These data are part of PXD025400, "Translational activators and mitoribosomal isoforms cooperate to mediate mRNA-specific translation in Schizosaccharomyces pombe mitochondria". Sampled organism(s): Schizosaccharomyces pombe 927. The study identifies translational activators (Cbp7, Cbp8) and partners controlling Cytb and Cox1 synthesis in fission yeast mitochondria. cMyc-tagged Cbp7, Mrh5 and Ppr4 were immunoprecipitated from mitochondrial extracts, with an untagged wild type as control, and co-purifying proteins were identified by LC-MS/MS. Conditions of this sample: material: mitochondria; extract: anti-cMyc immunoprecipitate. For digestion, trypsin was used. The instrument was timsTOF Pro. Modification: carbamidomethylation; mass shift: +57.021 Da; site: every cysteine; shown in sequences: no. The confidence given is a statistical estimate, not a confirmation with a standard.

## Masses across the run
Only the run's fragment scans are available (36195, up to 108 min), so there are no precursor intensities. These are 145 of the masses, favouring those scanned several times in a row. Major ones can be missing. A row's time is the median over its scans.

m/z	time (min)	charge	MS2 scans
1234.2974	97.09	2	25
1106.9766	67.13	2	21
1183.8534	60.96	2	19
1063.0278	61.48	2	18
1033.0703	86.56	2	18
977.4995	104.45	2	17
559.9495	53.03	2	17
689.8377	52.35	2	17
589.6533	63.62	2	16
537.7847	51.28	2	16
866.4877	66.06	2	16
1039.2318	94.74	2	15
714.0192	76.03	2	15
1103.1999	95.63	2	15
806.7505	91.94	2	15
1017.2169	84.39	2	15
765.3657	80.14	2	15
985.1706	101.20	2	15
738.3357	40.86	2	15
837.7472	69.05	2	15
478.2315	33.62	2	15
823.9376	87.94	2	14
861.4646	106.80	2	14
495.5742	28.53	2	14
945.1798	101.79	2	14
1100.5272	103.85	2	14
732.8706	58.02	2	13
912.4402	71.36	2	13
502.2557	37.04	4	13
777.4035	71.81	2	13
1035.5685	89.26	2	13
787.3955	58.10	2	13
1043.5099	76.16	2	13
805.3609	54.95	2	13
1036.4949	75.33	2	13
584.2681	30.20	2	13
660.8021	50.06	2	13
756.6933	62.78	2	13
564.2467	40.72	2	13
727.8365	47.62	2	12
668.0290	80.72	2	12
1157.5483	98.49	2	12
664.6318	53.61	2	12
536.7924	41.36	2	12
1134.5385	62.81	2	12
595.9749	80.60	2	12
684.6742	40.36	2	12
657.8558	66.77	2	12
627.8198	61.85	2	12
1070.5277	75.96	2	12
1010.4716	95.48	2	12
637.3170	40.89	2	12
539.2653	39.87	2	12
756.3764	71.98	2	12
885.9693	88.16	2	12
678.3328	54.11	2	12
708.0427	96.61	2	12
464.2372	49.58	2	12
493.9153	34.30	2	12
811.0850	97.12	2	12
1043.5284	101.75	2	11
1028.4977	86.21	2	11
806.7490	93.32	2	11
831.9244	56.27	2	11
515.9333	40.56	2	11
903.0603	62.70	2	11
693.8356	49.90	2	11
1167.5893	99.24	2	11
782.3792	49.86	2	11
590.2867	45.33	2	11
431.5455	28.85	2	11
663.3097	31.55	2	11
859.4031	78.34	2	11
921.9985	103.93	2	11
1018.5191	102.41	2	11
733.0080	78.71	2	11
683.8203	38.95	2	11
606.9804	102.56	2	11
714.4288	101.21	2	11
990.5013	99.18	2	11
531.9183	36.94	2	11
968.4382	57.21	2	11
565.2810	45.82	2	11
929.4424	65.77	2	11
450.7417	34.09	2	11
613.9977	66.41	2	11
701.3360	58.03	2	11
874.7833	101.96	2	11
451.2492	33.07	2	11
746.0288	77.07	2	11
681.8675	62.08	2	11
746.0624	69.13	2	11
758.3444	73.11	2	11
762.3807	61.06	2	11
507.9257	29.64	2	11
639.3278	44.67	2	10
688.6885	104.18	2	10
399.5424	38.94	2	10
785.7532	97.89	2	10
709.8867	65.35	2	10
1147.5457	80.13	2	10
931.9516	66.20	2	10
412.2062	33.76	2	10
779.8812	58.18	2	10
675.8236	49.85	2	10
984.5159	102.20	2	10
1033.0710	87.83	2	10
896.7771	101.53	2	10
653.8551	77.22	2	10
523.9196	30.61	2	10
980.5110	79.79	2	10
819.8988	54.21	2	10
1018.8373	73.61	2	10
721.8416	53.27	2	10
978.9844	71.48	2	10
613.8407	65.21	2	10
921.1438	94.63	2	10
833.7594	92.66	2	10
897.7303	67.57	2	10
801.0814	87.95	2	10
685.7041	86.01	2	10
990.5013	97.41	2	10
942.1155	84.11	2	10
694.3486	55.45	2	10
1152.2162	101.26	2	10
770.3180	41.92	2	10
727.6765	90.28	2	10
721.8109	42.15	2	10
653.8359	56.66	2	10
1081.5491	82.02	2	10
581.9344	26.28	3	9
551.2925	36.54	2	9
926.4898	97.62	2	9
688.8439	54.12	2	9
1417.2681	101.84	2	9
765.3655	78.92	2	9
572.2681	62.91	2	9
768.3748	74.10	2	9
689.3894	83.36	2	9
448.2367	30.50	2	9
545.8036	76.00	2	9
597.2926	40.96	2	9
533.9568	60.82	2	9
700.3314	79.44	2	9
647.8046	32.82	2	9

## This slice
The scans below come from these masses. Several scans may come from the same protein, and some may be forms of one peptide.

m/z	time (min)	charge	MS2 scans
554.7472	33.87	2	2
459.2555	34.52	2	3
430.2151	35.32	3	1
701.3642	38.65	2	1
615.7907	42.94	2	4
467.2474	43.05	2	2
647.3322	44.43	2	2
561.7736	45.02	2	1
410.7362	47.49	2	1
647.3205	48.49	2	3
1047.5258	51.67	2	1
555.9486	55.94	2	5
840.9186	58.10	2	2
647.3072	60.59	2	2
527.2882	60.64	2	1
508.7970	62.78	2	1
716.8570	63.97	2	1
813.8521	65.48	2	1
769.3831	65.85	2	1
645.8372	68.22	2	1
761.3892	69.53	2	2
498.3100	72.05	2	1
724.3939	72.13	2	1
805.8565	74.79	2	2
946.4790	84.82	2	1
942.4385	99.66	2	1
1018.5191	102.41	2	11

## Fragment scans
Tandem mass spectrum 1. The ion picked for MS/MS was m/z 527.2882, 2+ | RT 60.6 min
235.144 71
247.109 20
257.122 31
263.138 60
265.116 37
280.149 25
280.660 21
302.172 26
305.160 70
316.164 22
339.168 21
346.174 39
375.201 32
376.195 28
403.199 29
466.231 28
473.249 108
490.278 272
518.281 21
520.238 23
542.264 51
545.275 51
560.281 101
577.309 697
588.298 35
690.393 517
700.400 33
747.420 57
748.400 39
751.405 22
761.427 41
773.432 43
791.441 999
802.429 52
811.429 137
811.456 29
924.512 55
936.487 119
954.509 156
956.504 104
Fragment ions: y4 = 490.28, y5 = 577.31, y6 = 690.39, y7 = 791.44, y8 = 954.51, b2 = 263.14, y2-NH3 = 305.16, y3-NH3 = 376.20, y4-NH3 = 473.25, y5-NH3 = 560.28, y5-H2O^2+ = 280.15, y7-H2O = 773.43, y8-H2O = 936.49, b3-H2O = 346.17, a2 = 235.14, prec-H2O^2+ = 518.28, int. YT-H2O = 247.11, int. YT = 265.12, int. TIS = 302.17, int. PAF = 316.16, int. SPAF = 403.20
Possible identities: {"VYTISPAFR": "secure, 99%"}

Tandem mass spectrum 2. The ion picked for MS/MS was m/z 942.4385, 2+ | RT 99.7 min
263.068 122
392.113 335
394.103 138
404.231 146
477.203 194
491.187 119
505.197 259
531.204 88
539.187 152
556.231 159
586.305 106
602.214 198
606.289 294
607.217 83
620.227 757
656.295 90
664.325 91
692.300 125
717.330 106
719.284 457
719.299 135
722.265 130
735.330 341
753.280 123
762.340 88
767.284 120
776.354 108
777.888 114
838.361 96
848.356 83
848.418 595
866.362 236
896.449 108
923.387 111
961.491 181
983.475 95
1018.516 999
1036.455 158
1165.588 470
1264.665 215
Fragment ions: y3 = 404.23, y5 = 606.29, y6 = 735.33, y7 = 848.42, y8 = 961.49, y9 = 1018.52, y10 = 1165.59, y11 = 1264.67, b2 = 263.07, b3 = 392.11, b4 = 505.20, b5 = 620.23, b6 = 719.30, b7 = 866.36, b8 = 923.39, b9 = 1036.46, y6-H2O = 717.33, b5-CH4SO = 556.23, b5-H2O = 602.21, b7-H2O = 848.36, a4 = 477.20
Possible identities: {"DM[+15.9949]ELDVFGLLESDTQR": "secure, 99%"}

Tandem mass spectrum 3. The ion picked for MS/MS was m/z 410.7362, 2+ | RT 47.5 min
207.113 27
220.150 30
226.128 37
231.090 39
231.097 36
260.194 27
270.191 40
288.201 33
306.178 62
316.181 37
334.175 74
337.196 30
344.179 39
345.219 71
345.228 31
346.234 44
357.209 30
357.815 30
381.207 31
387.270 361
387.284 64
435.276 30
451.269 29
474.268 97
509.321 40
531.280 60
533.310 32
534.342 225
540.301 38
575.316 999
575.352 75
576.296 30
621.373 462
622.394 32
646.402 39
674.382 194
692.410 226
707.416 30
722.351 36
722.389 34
Fragment ions: y2 = 288.20, y3 = 387.27, y5 = 621.37, y6 = 692.41, y2-H2O = 270.19, int. YAV = 334.18
Possible identities: {"QAYAVIR": "uncertain, 55%"}

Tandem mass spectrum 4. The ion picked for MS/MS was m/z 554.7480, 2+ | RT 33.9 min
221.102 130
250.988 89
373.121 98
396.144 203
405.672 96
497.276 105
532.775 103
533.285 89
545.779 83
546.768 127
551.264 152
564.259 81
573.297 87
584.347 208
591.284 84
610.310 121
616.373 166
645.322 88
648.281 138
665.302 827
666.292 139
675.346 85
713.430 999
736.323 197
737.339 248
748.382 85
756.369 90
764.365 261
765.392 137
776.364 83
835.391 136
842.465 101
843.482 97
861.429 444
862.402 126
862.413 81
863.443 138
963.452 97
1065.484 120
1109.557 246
Fragment ions: y5 = 551.26, y6 = 665.30, y7 = 764.37, y8 = 861.43, y6-NH3 = 648.28
Possible identities: {"CSPVNSMASR": "probable, 90%"}

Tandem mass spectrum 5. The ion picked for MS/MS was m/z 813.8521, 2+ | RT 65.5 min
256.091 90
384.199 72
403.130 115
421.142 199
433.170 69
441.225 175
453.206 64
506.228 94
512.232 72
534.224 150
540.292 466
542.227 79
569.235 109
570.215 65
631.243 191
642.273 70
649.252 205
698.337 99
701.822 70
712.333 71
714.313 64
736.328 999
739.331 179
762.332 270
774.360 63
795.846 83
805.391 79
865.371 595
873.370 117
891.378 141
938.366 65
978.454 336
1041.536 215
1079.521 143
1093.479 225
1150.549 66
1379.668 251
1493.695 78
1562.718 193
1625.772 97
Fragment ions: y3 = 453.21, y6 = 736.33, y7 = 865.37, y8 = 978.45, y9 = 1093.48, b4 = 421.14, b5 = 534.22, b6 = 649.25, b7 = 762.33, b8 = 891.38, b3-H2O = 256.09, b4-H2O = 403.13, b6-H2O = 631.24, b7-CH4SO = 698.34, b8-H2O = 873.37, a5 = 506.23
Possible identities: {"DTGM[+15.9949]LDIEPADYDR": "probable, 90%"}
Likely also present: GVHFVPPEESAQTNI, 2+, precursor 812.90. Ions: b4 = 441.23, b5 = 540.29, b10 = 1079.52, b11 = 1150.55, b13 = 1379.67

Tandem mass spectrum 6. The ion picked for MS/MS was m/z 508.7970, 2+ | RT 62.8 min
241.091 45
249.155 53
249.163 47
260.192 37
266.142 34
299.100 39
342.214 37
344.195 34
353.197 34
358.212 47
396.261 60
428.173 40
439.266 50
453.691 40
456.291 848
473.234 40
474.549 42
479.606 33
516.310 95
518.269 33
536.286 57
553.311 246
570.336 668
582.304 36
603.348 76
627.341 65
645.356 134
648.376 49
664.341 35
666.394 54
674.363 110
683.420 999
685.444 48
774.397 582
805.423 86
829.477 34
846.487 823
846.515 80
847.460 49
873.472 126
Fragment ions: y4 = 456.29, y5 = 570.34, y6 = 683.42, y6^2+ = 342.21, y7 = 846.49, y4-NH3 = 439.27, y5-NH3 = 553.31, y6-NH3 = 666.39
Possible identities: {"AVYLNPLAR": "secure, 99%"}

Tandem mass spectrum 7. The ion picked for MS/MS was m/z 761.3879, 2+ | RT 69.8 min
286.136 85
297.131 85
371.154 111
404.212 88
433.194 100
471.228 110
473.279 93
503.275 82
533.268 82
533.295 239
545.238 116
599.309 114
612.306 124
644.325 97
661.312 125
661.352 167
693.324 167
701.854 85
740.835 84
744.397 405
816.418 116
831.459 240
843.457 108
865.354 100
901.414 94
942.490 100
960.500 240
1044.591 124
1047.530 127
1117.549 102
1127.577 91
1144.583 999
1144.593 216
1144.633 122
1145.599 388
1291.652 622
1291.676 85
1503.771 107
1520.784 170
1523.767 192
Fragment ions: y5 = 533.30, y6 = 661.35, y8 = 831.46, y9 = 960.50, y10 = 1047.53, y11 = 1144.58, y12 = 1291.65, y6-NH3 = 644.33, y9-H2O = 942.49, int. PSEG = 371.15
Possible identities: {"VMFPSEGIQTDGIK": "secure, 99%"}

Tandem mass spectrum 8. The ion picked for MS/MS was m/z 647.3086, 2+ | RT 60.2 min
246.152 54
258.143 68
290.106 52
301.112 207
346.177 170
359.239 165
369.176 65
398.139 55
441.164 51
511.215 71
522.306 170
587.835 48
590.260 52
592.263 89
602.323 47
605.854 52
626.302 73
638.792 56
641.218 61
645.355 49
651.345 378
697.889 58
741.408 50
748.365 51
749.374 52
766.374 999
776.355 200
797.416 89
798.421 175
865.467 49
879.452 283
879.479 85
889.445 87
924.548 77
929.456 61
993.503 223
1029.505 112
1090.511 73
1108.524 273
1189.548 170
Fragment ions: y2 = 246.15, y3 = 359.24, y4 = 522.31, y5 = 651.35, y6 = 766.37, y7 = 879.45, y8 = 993.50, y9 = 1108.52, b3 = 301.11, y6-H2O = 748.37, y9-H2O = 1090.51, b5-NH3 = 511.22, prec-NH3^2+ = 638.79
Possible identities: {"NADNIDEYLAR": "secure, 99%"}

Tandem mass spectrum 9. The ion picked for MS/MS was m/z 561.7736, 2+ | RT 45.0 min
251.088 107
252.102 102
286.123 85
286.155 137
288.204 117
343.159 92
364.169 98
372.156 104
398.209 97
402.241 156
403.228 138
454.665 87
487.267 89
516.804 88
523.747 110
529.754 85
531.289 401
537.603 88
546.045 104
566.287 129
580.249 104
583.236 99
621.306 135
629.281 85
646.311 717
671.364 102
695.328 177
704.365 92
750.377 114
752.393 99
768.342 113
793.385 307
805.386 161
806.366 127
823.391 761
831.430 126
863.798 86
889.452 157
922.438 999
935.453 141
Fragment ions: y3 = 402.24, y4 = 531.29, y5 = 646.31, y6 = 793.39, y7 = 922.44, y2-NH3 = 286.16, y5-NH3 = 629.28
Possible identities: {"VTEFDEVQR": "secure, 99%"}

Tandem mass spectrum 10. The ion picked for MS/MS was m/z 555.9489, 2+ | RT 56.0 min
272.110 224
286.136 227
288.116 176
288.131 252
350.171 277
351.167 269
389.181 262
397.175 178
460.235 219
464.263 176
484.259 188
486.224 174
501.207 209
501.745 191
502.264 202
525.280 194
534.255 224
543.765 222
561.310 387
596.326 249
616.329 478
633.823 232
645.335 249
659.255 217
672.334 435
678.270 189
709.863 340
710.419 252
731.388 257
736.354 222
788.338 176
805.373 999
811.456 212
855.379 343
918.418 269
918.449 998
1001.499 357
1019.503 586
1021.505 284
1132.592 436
Fragment ions: none made
Possible identities: no reliable match

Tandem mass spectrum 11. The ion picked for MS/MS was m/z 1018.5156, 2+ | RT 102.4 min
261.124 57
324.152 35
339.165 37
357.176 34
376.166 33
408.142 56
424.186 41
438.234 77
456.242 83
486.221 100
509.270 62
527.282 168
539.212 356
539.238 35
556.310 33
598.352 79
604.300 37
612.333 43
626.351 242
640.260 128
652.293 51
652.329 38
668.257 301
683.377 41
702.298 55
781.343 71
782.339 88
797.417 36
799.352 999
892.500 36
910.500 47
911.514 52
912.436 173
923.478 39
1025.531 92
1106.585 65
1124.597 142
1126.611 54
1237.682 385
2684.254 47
Fragment ions: none made
Possible identities: no peptide assigned

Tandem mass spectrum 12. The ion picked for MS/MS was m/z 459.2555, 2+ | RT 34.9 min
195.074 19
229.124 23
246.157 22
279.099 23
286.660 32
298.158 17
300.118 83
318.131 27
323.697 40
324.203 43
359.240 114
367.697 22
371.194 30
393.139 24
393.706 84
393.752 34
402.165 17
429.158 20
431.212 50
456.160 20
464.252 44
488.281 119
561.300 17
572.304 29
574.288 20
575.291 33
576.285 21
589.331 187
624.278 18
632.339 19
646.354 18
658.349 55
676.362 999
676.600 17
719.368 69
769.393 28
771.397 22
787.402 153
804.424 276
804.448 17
Fragment ions: y2 = 246.16, y3 = 359.24, y4 = 488.28, y5 = 589.33, y6 = 676.36, y7 = 804.42, y5-NH3 = 572.30, y6-H2O = 658.35, y7-NH3 = 787.40, y7-H2O^2+ = 393.71, int. STE-H2O = 300.12, int. STE = 318.13, int. STEL = 431.21
Possible identities: {"LQSTELAR": "secure, 99%"}

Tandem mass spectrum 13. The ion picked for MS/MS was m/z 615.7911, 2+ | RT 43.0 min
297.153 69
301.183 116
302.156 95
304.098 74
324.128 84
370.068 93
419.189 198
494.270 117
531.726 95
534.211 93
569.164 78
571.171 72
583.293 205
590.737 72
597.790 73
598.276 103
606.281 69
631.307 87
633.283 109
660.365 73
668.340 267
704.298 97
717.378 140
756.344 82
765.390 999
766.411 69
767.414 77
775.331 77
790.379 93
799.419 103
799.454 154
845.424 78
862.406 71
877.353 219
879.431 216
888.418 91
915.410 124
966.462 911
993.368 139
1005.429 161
Fragment ions: y4 = 494.27, y6 = 668.34, y7 = 765.39, y8 = 879.43, y9 = 966.46, y8-NH3 = 862.41
Possible identities: {"TYSNPSSFATR": "secure, 99%"}
Likely also present: NLQDEVDDER, 2+, precursor 616.77. Ions: y3 = 419.19, y4 = 534.21, y5 = 633.28, y7 = 877.35

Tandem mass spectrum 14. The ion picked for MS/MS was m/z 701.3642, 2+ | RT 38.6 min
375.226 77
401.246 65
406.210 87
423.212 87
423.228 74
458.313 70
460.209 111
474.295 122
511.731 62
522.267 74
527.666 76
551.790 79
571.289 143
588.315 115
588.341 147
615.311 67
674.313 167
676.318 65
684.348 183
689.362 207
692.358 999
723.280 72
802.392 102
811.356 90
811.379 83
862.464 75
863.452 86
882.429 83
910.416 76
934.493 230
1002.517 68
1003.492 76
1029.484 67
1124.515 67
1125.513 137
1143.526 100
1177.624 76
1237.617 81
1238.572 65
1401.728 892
Fragment ions: y3 = 375.23, y4 = 474.30, y8 = 862.46, y11^2+ = 588.32, y8-NH3^2+ = 423.21, b5-H2O = 522.27, b8-H2O = 811.36, b9-H2O = 910.42, b11-H2O = 1124.52, b11-NH3 = 1125.51, b12-H2O = 1237.62, b12-NH3 = 1238.57, prec-H2O^2+ = 692.36, prec = 1401.73
Possible identities: {"EPNKADSSVVDIK": "probable, 90%"}

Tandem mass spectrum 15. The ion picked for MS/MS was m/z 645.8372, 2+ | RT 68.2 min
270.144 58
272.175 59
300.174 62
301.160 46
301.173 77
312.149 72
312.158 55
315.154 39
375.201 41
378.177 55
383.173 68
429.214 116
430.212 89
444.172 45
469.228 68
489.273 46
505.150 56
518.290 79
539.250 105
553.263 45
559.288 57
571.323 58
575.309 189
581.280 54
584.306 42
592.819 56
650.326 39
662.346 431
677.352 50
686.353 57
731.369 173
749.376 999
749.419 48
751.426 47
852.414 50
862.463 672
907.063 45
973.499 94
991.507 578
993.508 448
Fragment ions: y4 = 518.29, y5 = 575.31, y6 = 662.35, y7 = 749.38, y8 = 862.46, y9 = 991.51, b2 = 300.17, b3 = 429.21, y7-H2O = 731.37, y9-H2O = 973.50, a2 = 272.18
Possible identities: {"LWELSSGETIR": "secure, 99%"}

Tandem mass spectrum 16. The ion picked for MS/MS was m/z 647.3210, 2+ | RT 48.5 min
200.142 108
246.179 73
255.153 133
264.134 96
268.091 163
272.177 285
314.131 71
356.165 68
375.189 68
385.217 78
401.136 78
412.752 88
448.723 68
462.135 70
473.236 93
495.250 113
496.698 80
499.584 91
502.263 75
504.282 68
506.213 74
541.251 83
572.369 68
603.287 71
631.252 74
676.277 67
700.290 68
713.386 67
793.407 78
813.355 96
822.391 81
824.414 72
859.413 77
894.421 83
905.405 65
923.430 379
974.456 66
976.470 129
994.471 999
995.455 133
Fragment ions: y2 = 246.18, y8 = 822.39, y9 = 923.43, y10 = 994.47, y9-H2O = 905.41, y10-H2O = 976.47, a2 = 272.18
Possible identities: {"WLATSSEDGTVK": "probable, 90%"}

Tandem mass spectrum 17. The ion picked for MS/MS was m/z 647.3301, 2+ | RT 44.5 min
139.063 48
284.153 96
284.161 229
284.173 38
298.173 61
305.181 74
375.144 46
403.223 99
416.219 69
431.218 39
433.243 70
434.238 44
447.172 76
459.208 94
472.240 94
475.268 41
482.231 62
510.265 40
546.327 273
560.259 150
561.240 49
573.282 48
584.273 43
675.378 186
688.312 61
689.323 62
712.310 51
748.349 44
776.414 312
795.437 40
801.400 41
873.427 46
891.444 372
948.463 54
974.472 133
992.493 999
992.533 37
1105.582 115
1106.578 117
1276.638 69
Fragment ions: y3 = 305.18, y4 = 433.24, y5 = 546.33, y6 = 675.38, y7 = 776.41, y8 = 891.44, y9 = 992.49, y10 = 1105.58, b4 = 403.22, b7 = 748.35, y4-NH3 = 416.22, y8-H2O = 873.43, y9-H2O = 974.47, b3-H2O = 284.16, int. TITD = 431.22, int. TDTE = 447.17, int. DTEL = 459.21, int. TELQ = 472.24, y10 M+1 = 1106.58
Possible identities: {"STITDTELQTGK": "secure, 99%"}

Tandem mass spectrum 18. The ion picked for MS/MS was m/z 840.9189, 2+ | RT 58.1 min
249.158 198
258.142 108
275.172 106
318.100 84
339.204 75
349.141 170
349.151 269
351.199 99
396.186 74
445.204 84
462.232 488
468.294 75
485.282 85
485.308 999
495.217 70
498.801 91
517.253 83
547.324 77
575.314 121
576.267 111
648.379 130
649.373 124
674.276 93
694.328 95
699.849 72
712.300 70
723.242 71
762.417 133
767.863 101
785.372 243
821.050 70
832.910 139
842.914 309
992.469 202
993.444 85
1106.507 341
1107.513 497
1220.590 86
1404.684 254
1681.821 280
Fragment ions: y2 = 275.17, y4 = 485.31, y5 = 648.38, y6 = 762.42, y8 = 992.47, y9 = 1106.51, y12 = 1404.68, b4 = 462.23, b5 = 575.31, y2-NH3 = 258.14, y12-NH3^2+ = 694.33, b4-NH3 = 445.20, a2 = 249.16, a5 = 547.32, int. PIQ = 339.20, int. YGQ = 349.15
Possible identities: {"IYGQINDDNYPIQK": "secure, 99%"}

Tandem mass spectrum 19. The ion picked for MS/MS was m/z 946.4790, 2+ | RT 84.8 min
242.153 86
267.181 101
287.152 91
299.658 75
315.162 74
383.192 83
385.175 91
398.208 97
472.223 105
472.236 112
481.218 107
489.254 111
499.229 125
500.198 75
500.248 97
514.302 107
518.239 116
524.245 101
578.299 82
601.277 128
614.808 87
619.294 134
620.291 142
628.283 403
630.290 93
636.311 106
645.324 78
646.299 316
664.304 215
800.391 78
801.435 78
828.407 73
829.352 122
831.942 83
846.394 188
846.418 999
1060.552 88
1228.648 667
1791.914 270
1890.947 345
Fragment ions: y8 = 846.42, y10 = 1060.55, y12 = 1228.65, b6 = 664.30, y8-H2O = 828.41, b5-H2O = 499.23, b6-H2O = 646.30, a6 = 636.31, int. PAES = 385.18, int. PAESD = 500.20
Possible identities: {"AGTWTFPATLPAESDISK": "uncertain, 60%"}

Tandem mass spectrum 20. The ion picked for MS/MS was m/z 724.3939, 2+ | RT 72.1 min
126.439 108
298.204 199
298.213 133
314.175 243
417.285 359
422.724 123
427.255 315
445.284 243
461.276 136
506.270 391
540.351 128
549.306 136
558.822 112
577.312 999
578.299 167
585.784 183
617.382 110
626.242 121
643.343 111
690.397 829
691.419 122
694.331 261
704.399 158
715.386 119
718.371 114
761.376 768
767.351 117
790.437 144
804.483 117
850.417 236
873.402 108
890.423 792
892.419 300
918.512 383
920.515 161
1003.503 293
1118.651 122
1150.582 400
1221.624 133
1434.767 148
Fragment ions: y4 = 461.28, y7 = 761.38, y8 = 890.42, y9 = 1003.50, y10 = 1150.58, y11 = 1221.62, b3 = 298.21, b4 = 445.28, y8-NH3 = 873.40, b5-H2O = 540.35, a4 = 417.29, prec-H2O^2+ = 715.39
Possible identities: {"LIAFLEGENTNVK": "secure, 99%"}

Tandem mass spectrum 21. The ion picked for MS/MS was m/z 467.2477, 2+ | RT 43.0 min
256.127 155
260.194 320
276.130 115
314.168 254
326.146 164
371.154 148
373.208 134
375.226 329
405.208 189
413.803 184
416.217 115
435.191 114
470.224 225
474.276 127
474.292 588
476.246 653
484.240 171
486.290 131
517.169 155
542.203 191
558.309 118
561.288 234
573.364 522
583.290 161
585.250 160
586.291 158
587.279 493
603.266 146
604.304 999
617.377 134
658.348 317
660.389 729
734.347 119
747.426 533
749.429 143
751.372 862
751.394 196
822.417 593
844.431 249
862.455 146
Relative to scan 14, the neutral mass is about 468.23 Da lighter. Shared peaks include that scan's y3, y4 and y8.
Fragment ions: y2 = 260.19, y3 = 375.23, y4 = 474.29, y5 = 573.36, y6 = 660.39, y7 = 747.43, y8 = 862.46, y8-H2O = 844.43, int. SSVV = 373.21
Possible identities: {"ADSSVVDIK": "secure, 99%"}

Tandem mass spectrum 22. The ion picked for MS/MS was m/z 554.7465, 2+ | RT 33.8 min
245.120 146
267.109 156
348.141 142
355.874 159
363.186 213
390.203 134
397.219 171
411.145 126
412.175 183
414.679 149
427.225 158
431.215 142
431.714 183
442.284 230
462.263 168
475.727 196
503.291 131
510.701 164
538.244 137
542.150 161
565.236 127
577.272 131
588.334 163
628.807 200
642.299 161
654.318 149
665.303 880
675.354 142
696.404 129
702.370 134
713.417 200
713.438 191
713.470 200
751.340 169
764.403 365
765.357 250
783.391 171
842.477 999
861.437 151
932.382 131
Fragment ions: y6 = 665.30, y8 = 861.44, y8^2+ = 431.22, y2-NH3 = 245.12
Possible identities: {"CSPVNSMASR": "uncertain, 60%"}

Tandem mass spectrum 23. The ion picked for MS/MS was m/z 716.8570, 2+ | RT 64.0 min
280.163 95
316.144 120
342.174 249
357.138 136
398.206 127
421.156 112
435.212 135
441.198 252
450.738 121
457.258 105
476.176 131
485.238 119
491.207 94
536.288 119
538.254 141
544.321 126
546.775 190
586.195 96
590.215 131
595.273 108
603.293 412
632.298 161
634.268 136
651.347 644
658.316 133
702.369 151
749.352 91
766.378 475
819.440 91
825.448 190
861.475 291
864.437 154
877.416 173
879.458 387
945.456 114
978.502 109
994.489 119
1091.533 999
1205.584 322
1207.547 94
Fragment ions: y4 = 538.25, y5 = 651.35, y6 = 766.38, y7 = 879.46, y8 = 994.49, y9 = 1091.53, y10 = 1205.58, y10^2+ = 603.29, b3 = 342.17, y6-NH3 = 749.35, y11-H2O^2+ = 658.32, int. PDLD = 441.20
Possible identities: {"VQNPDLDLEAYR": "secure, 99%"}

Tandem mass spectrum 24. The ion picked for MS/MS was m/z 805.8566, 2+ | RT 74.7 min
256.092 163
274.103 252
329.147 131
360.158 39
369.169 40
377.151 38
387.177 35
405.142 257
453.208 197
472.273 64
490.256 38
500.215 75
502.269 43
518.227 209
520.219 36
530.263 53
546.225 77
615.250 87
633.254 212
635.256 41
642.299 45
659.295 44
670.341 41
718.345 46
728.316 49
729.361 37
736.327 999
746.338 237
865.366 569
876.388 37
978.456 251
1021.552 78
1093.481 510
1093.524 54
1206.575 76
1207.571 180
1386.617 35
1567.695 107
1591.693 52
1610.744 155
Compared with scan 5, the neutral mass is about 15.99 Da lighter. Shared peaks include that scan's y3, y6, y7, y8 and y9. Shifted by that mass: that scan's b4 to 405.14, b5 to 518.23, b6 to 633.25, b7 to 746.34.
Fragment ions: y3 = 453.21, y6 = 736.33, y7 = 865.37, y8 = 978.46, y9 = 1093.48, y10 = 1206.58, b3 = 274.10, b4 = 405.14, b5 = 518.23, b6 = 633.25, b7 = 746.34, b3-H2O = 256.09, b5-H2O = 500.22, b6-H2O = 615.25, a4 = 377.15, a7 = 718.35, int. MLD = 360.16
Possible identities: {"DTGMLDIEPADYDR": "secure, 99%"}

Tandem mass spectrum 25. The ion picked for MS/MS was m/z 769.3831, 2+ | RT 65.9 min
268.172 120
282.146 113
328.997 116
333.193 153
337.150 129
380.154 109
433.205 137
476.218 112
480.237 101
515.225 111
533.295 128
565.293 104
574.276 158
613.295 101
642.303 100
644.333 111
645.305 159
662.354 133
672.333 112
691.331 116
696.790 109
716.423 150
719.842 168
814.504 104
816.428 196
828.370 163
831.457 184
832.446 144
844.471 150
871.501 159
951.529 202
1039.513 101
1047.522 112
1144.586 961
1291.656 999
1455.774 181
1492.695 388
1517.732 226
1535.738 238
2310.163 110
Relative to scan 7, this peptide measures about 15.99 Da heavier. Shared peaks include that scan's y5, y8, y10, y11 and y12.
Fragment ions: y5 = 533.30, y8 = 831.46, y10 = 1047.52, y11 = 1144.59, y12 = 1291.66, y13^2+ = 719.84, y6-NH3 = 644.33
Possible identities: {"VM[+15.9949]FPSEGIQTDGIK": "probable, 90%"}

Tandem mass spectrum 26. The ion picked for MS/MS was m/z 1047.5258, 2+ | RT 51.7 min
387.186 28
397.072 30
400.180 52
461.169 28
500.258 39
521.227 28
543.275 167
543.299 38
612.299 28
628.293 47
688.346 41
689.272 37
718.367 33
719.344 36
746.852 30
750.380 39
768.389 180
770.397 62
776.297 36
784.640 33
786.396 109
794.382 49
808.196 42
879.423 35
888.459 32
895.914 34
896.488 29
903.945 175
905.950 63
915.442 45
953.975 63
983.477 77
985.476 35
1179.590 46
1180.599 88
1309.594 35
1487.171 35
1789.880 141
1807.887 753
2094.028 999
Fragment ions: y5 = 543.28, y7 = 768.39, y9 = 983.48, y11 = 1179.59, y17^2+ = 903.95, b8 = 786.40, b9 = 915.44, y7-H2O = 750.38, y8-NH3 = 879.42, prec = 2094.03, int. PTSN = 400.18, int. PTSNVE = 628.29
Possible identities: {"STVPTSNVEPVSQPQPSPDK": "probable, 90%"}

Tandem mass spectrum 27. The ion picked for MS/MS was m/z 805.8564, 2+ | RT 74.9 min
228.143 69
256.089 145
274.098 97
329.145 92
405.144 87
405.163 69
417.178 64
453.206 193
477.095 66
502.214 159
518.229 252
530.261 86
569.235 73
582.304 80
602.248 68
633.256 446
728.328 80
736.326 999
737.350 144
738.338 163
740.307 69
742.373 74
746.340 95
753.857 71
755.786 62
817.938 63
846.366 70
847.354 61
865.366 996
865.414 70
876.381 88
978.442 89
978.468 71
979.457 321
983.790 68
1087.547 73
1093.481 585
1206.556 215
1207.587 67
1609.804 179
Same precursor as scan 24 and at about the same time. The peaks in common include that scan's b6, b7, y3, y6, y7, y8, y9 and y10.
Fragment ions: y3 = 453.21, y6 = 736.33, y7 = 865.37, y8 = 978.44, y9 = 1093.48, y10 = 1206.56, b3 = 274.10, b4 = 405.14, b5 = 518.23, b6 = 633.26, b7 = 746.34, y7-H2O = 847.35, b3-H2O = 256.09, b7-H2O = 728.33, int. GMLD = 417.18
Possible identities: {"DTGMLDIEPADYDR": "secure, 99%"}

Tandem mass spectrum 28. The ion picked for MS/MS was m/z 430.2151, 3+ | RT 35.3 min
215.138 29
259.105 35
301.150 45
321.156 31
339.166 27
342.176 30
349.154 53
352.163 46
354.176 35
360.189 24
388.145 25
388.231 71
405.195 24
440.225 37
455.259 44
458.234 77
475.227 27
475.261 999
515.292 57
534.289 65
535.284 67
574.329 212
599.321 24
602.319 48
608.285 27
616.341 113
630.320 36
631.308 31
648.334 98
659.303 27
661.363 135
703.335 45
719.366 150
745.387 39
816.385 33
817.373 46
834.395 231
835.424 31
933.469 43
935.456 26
Fragment ions: none made
Possible identities: no reliable match

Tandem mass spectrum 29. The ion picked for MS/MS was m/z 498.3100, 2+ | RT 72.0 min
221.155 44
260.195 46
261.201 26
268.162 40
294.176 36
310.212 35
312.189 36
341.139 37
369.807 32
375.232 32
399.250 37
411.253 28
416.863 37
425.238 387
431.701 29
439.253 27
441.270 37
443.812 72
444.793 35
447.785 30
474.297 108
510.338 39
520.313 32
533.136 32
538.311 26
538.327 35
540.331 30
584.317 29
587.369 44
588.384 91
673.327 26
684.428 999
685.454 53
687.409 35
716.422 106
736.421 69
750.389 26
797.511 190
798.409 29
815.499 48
Fragment ions: y2 = 260.20, y4 = 474.30, y5 = 587.37, y6 = 684.43, y7 = 797.51, y8^2+ = 447.79, b3 = 312.19, b7 = 736.42, b3-H2O = 294.18, int. PIV = 310.21, int. PIVD = 425.24, int. IVDL = 441.27
Possible identities: {"TPLPIVDLK": "secure, 99%"}

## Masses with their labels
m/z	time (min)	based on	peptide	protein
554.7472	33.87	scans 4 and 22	CSPVNSMASR	cwh43
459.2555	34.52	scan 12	LQSTELAR	cwh43
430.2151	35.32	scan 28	no label	-
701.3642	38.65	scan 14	EPNKADSSVVDIK	cwh43
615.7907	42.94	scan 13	TYSNPSSFATR	cwh43
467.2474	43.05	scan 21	ADSSVVDIK	cwh43
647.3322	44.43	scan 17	STITDTELQTGK	cwh43
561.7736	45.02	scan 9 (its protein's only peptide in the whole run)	VTEFDEVQR	sat1 (rests on one peptide)
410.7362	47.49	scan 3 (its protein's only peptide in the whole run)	QAYAVIR (uncertain)	exg2, if the peptide is right (rests on one peptide)
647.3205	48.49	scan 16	WLATSSEDGTVK	pop3
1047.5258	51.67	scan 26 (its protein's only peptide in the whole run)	STVPTSNVEPVSQPQPSPDK	SPBC28F2.11 (rests on one peptide)
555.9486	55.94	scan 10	no label	-
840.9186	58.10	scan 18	IYGQINDDNYPIQK	slm5
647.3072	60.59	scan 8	NADNIDEYLAR	fas2
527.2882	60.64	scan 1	VYTISPAFR	slm5
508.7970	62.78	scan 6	AVYLNPLAR	fas2
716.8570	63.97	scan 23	VQNPDLDLEAYR	fas2
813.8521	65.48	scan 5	DTGM[+15.9949]LDIEPADYDR	cwh43
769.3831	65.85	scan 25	VM[+15.9949]FPSEGIQTDGIK	fas2
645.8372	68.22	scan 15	LWELSSGETIR	pop3
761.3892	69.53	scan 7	VMFPSEGIQTDGIK	fas2
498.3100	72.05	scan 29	TPLPIVDLK	fas2
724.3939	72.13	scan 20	LIAFLEGENTNVK	slm5
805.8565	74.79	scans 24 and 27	DTGMLDIEPADYDR	cwh43
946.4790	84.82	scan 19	AGTWTFPATLPAESDISK (uncertain)	fas2, if the peptide is right
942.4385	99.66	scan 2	DM[+15.9949]ELDVFGLLESDTQR	cwh43
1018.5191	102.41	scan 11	no label	-

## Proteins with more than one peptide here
- Scans 1, 18 and 20: 3 peptides of Asparagine--tRNA ligase, mitochondrial (slm5, Q9P6I0). These scans cover residues 98-111, 221-229 and 415-427 of its 441 residues.
- Scans 2, 4, 5, 12, 13, 14, 17, 21, 24 and 27: 8 peptides of Protein cwh43 (cwh43, Q9HDZ2). These scans cover residues 151-160, 229-239, 646-658, 734-749, 838-845, 875-888 and 909-920 of its 971 residues. Scan 22 may belong here too.
- Scans 6, 7, 8, 23, 25 and 29: 5 peptides of Fatty acid synthase subunit alpha (fas2, Q10289). These scans cover residues 1393-1401, 1434-1445, 1569-1579, 1583-1596 and 1672-1680 of its 1842 residues. Scan 19 may belong here too.
- Scans 15 and 16: 2 peptides of Target of rapamycin complex subunit wat1 (pop3, O74184). These scans cover residues 97-108 and 285-295 of its 314 residues.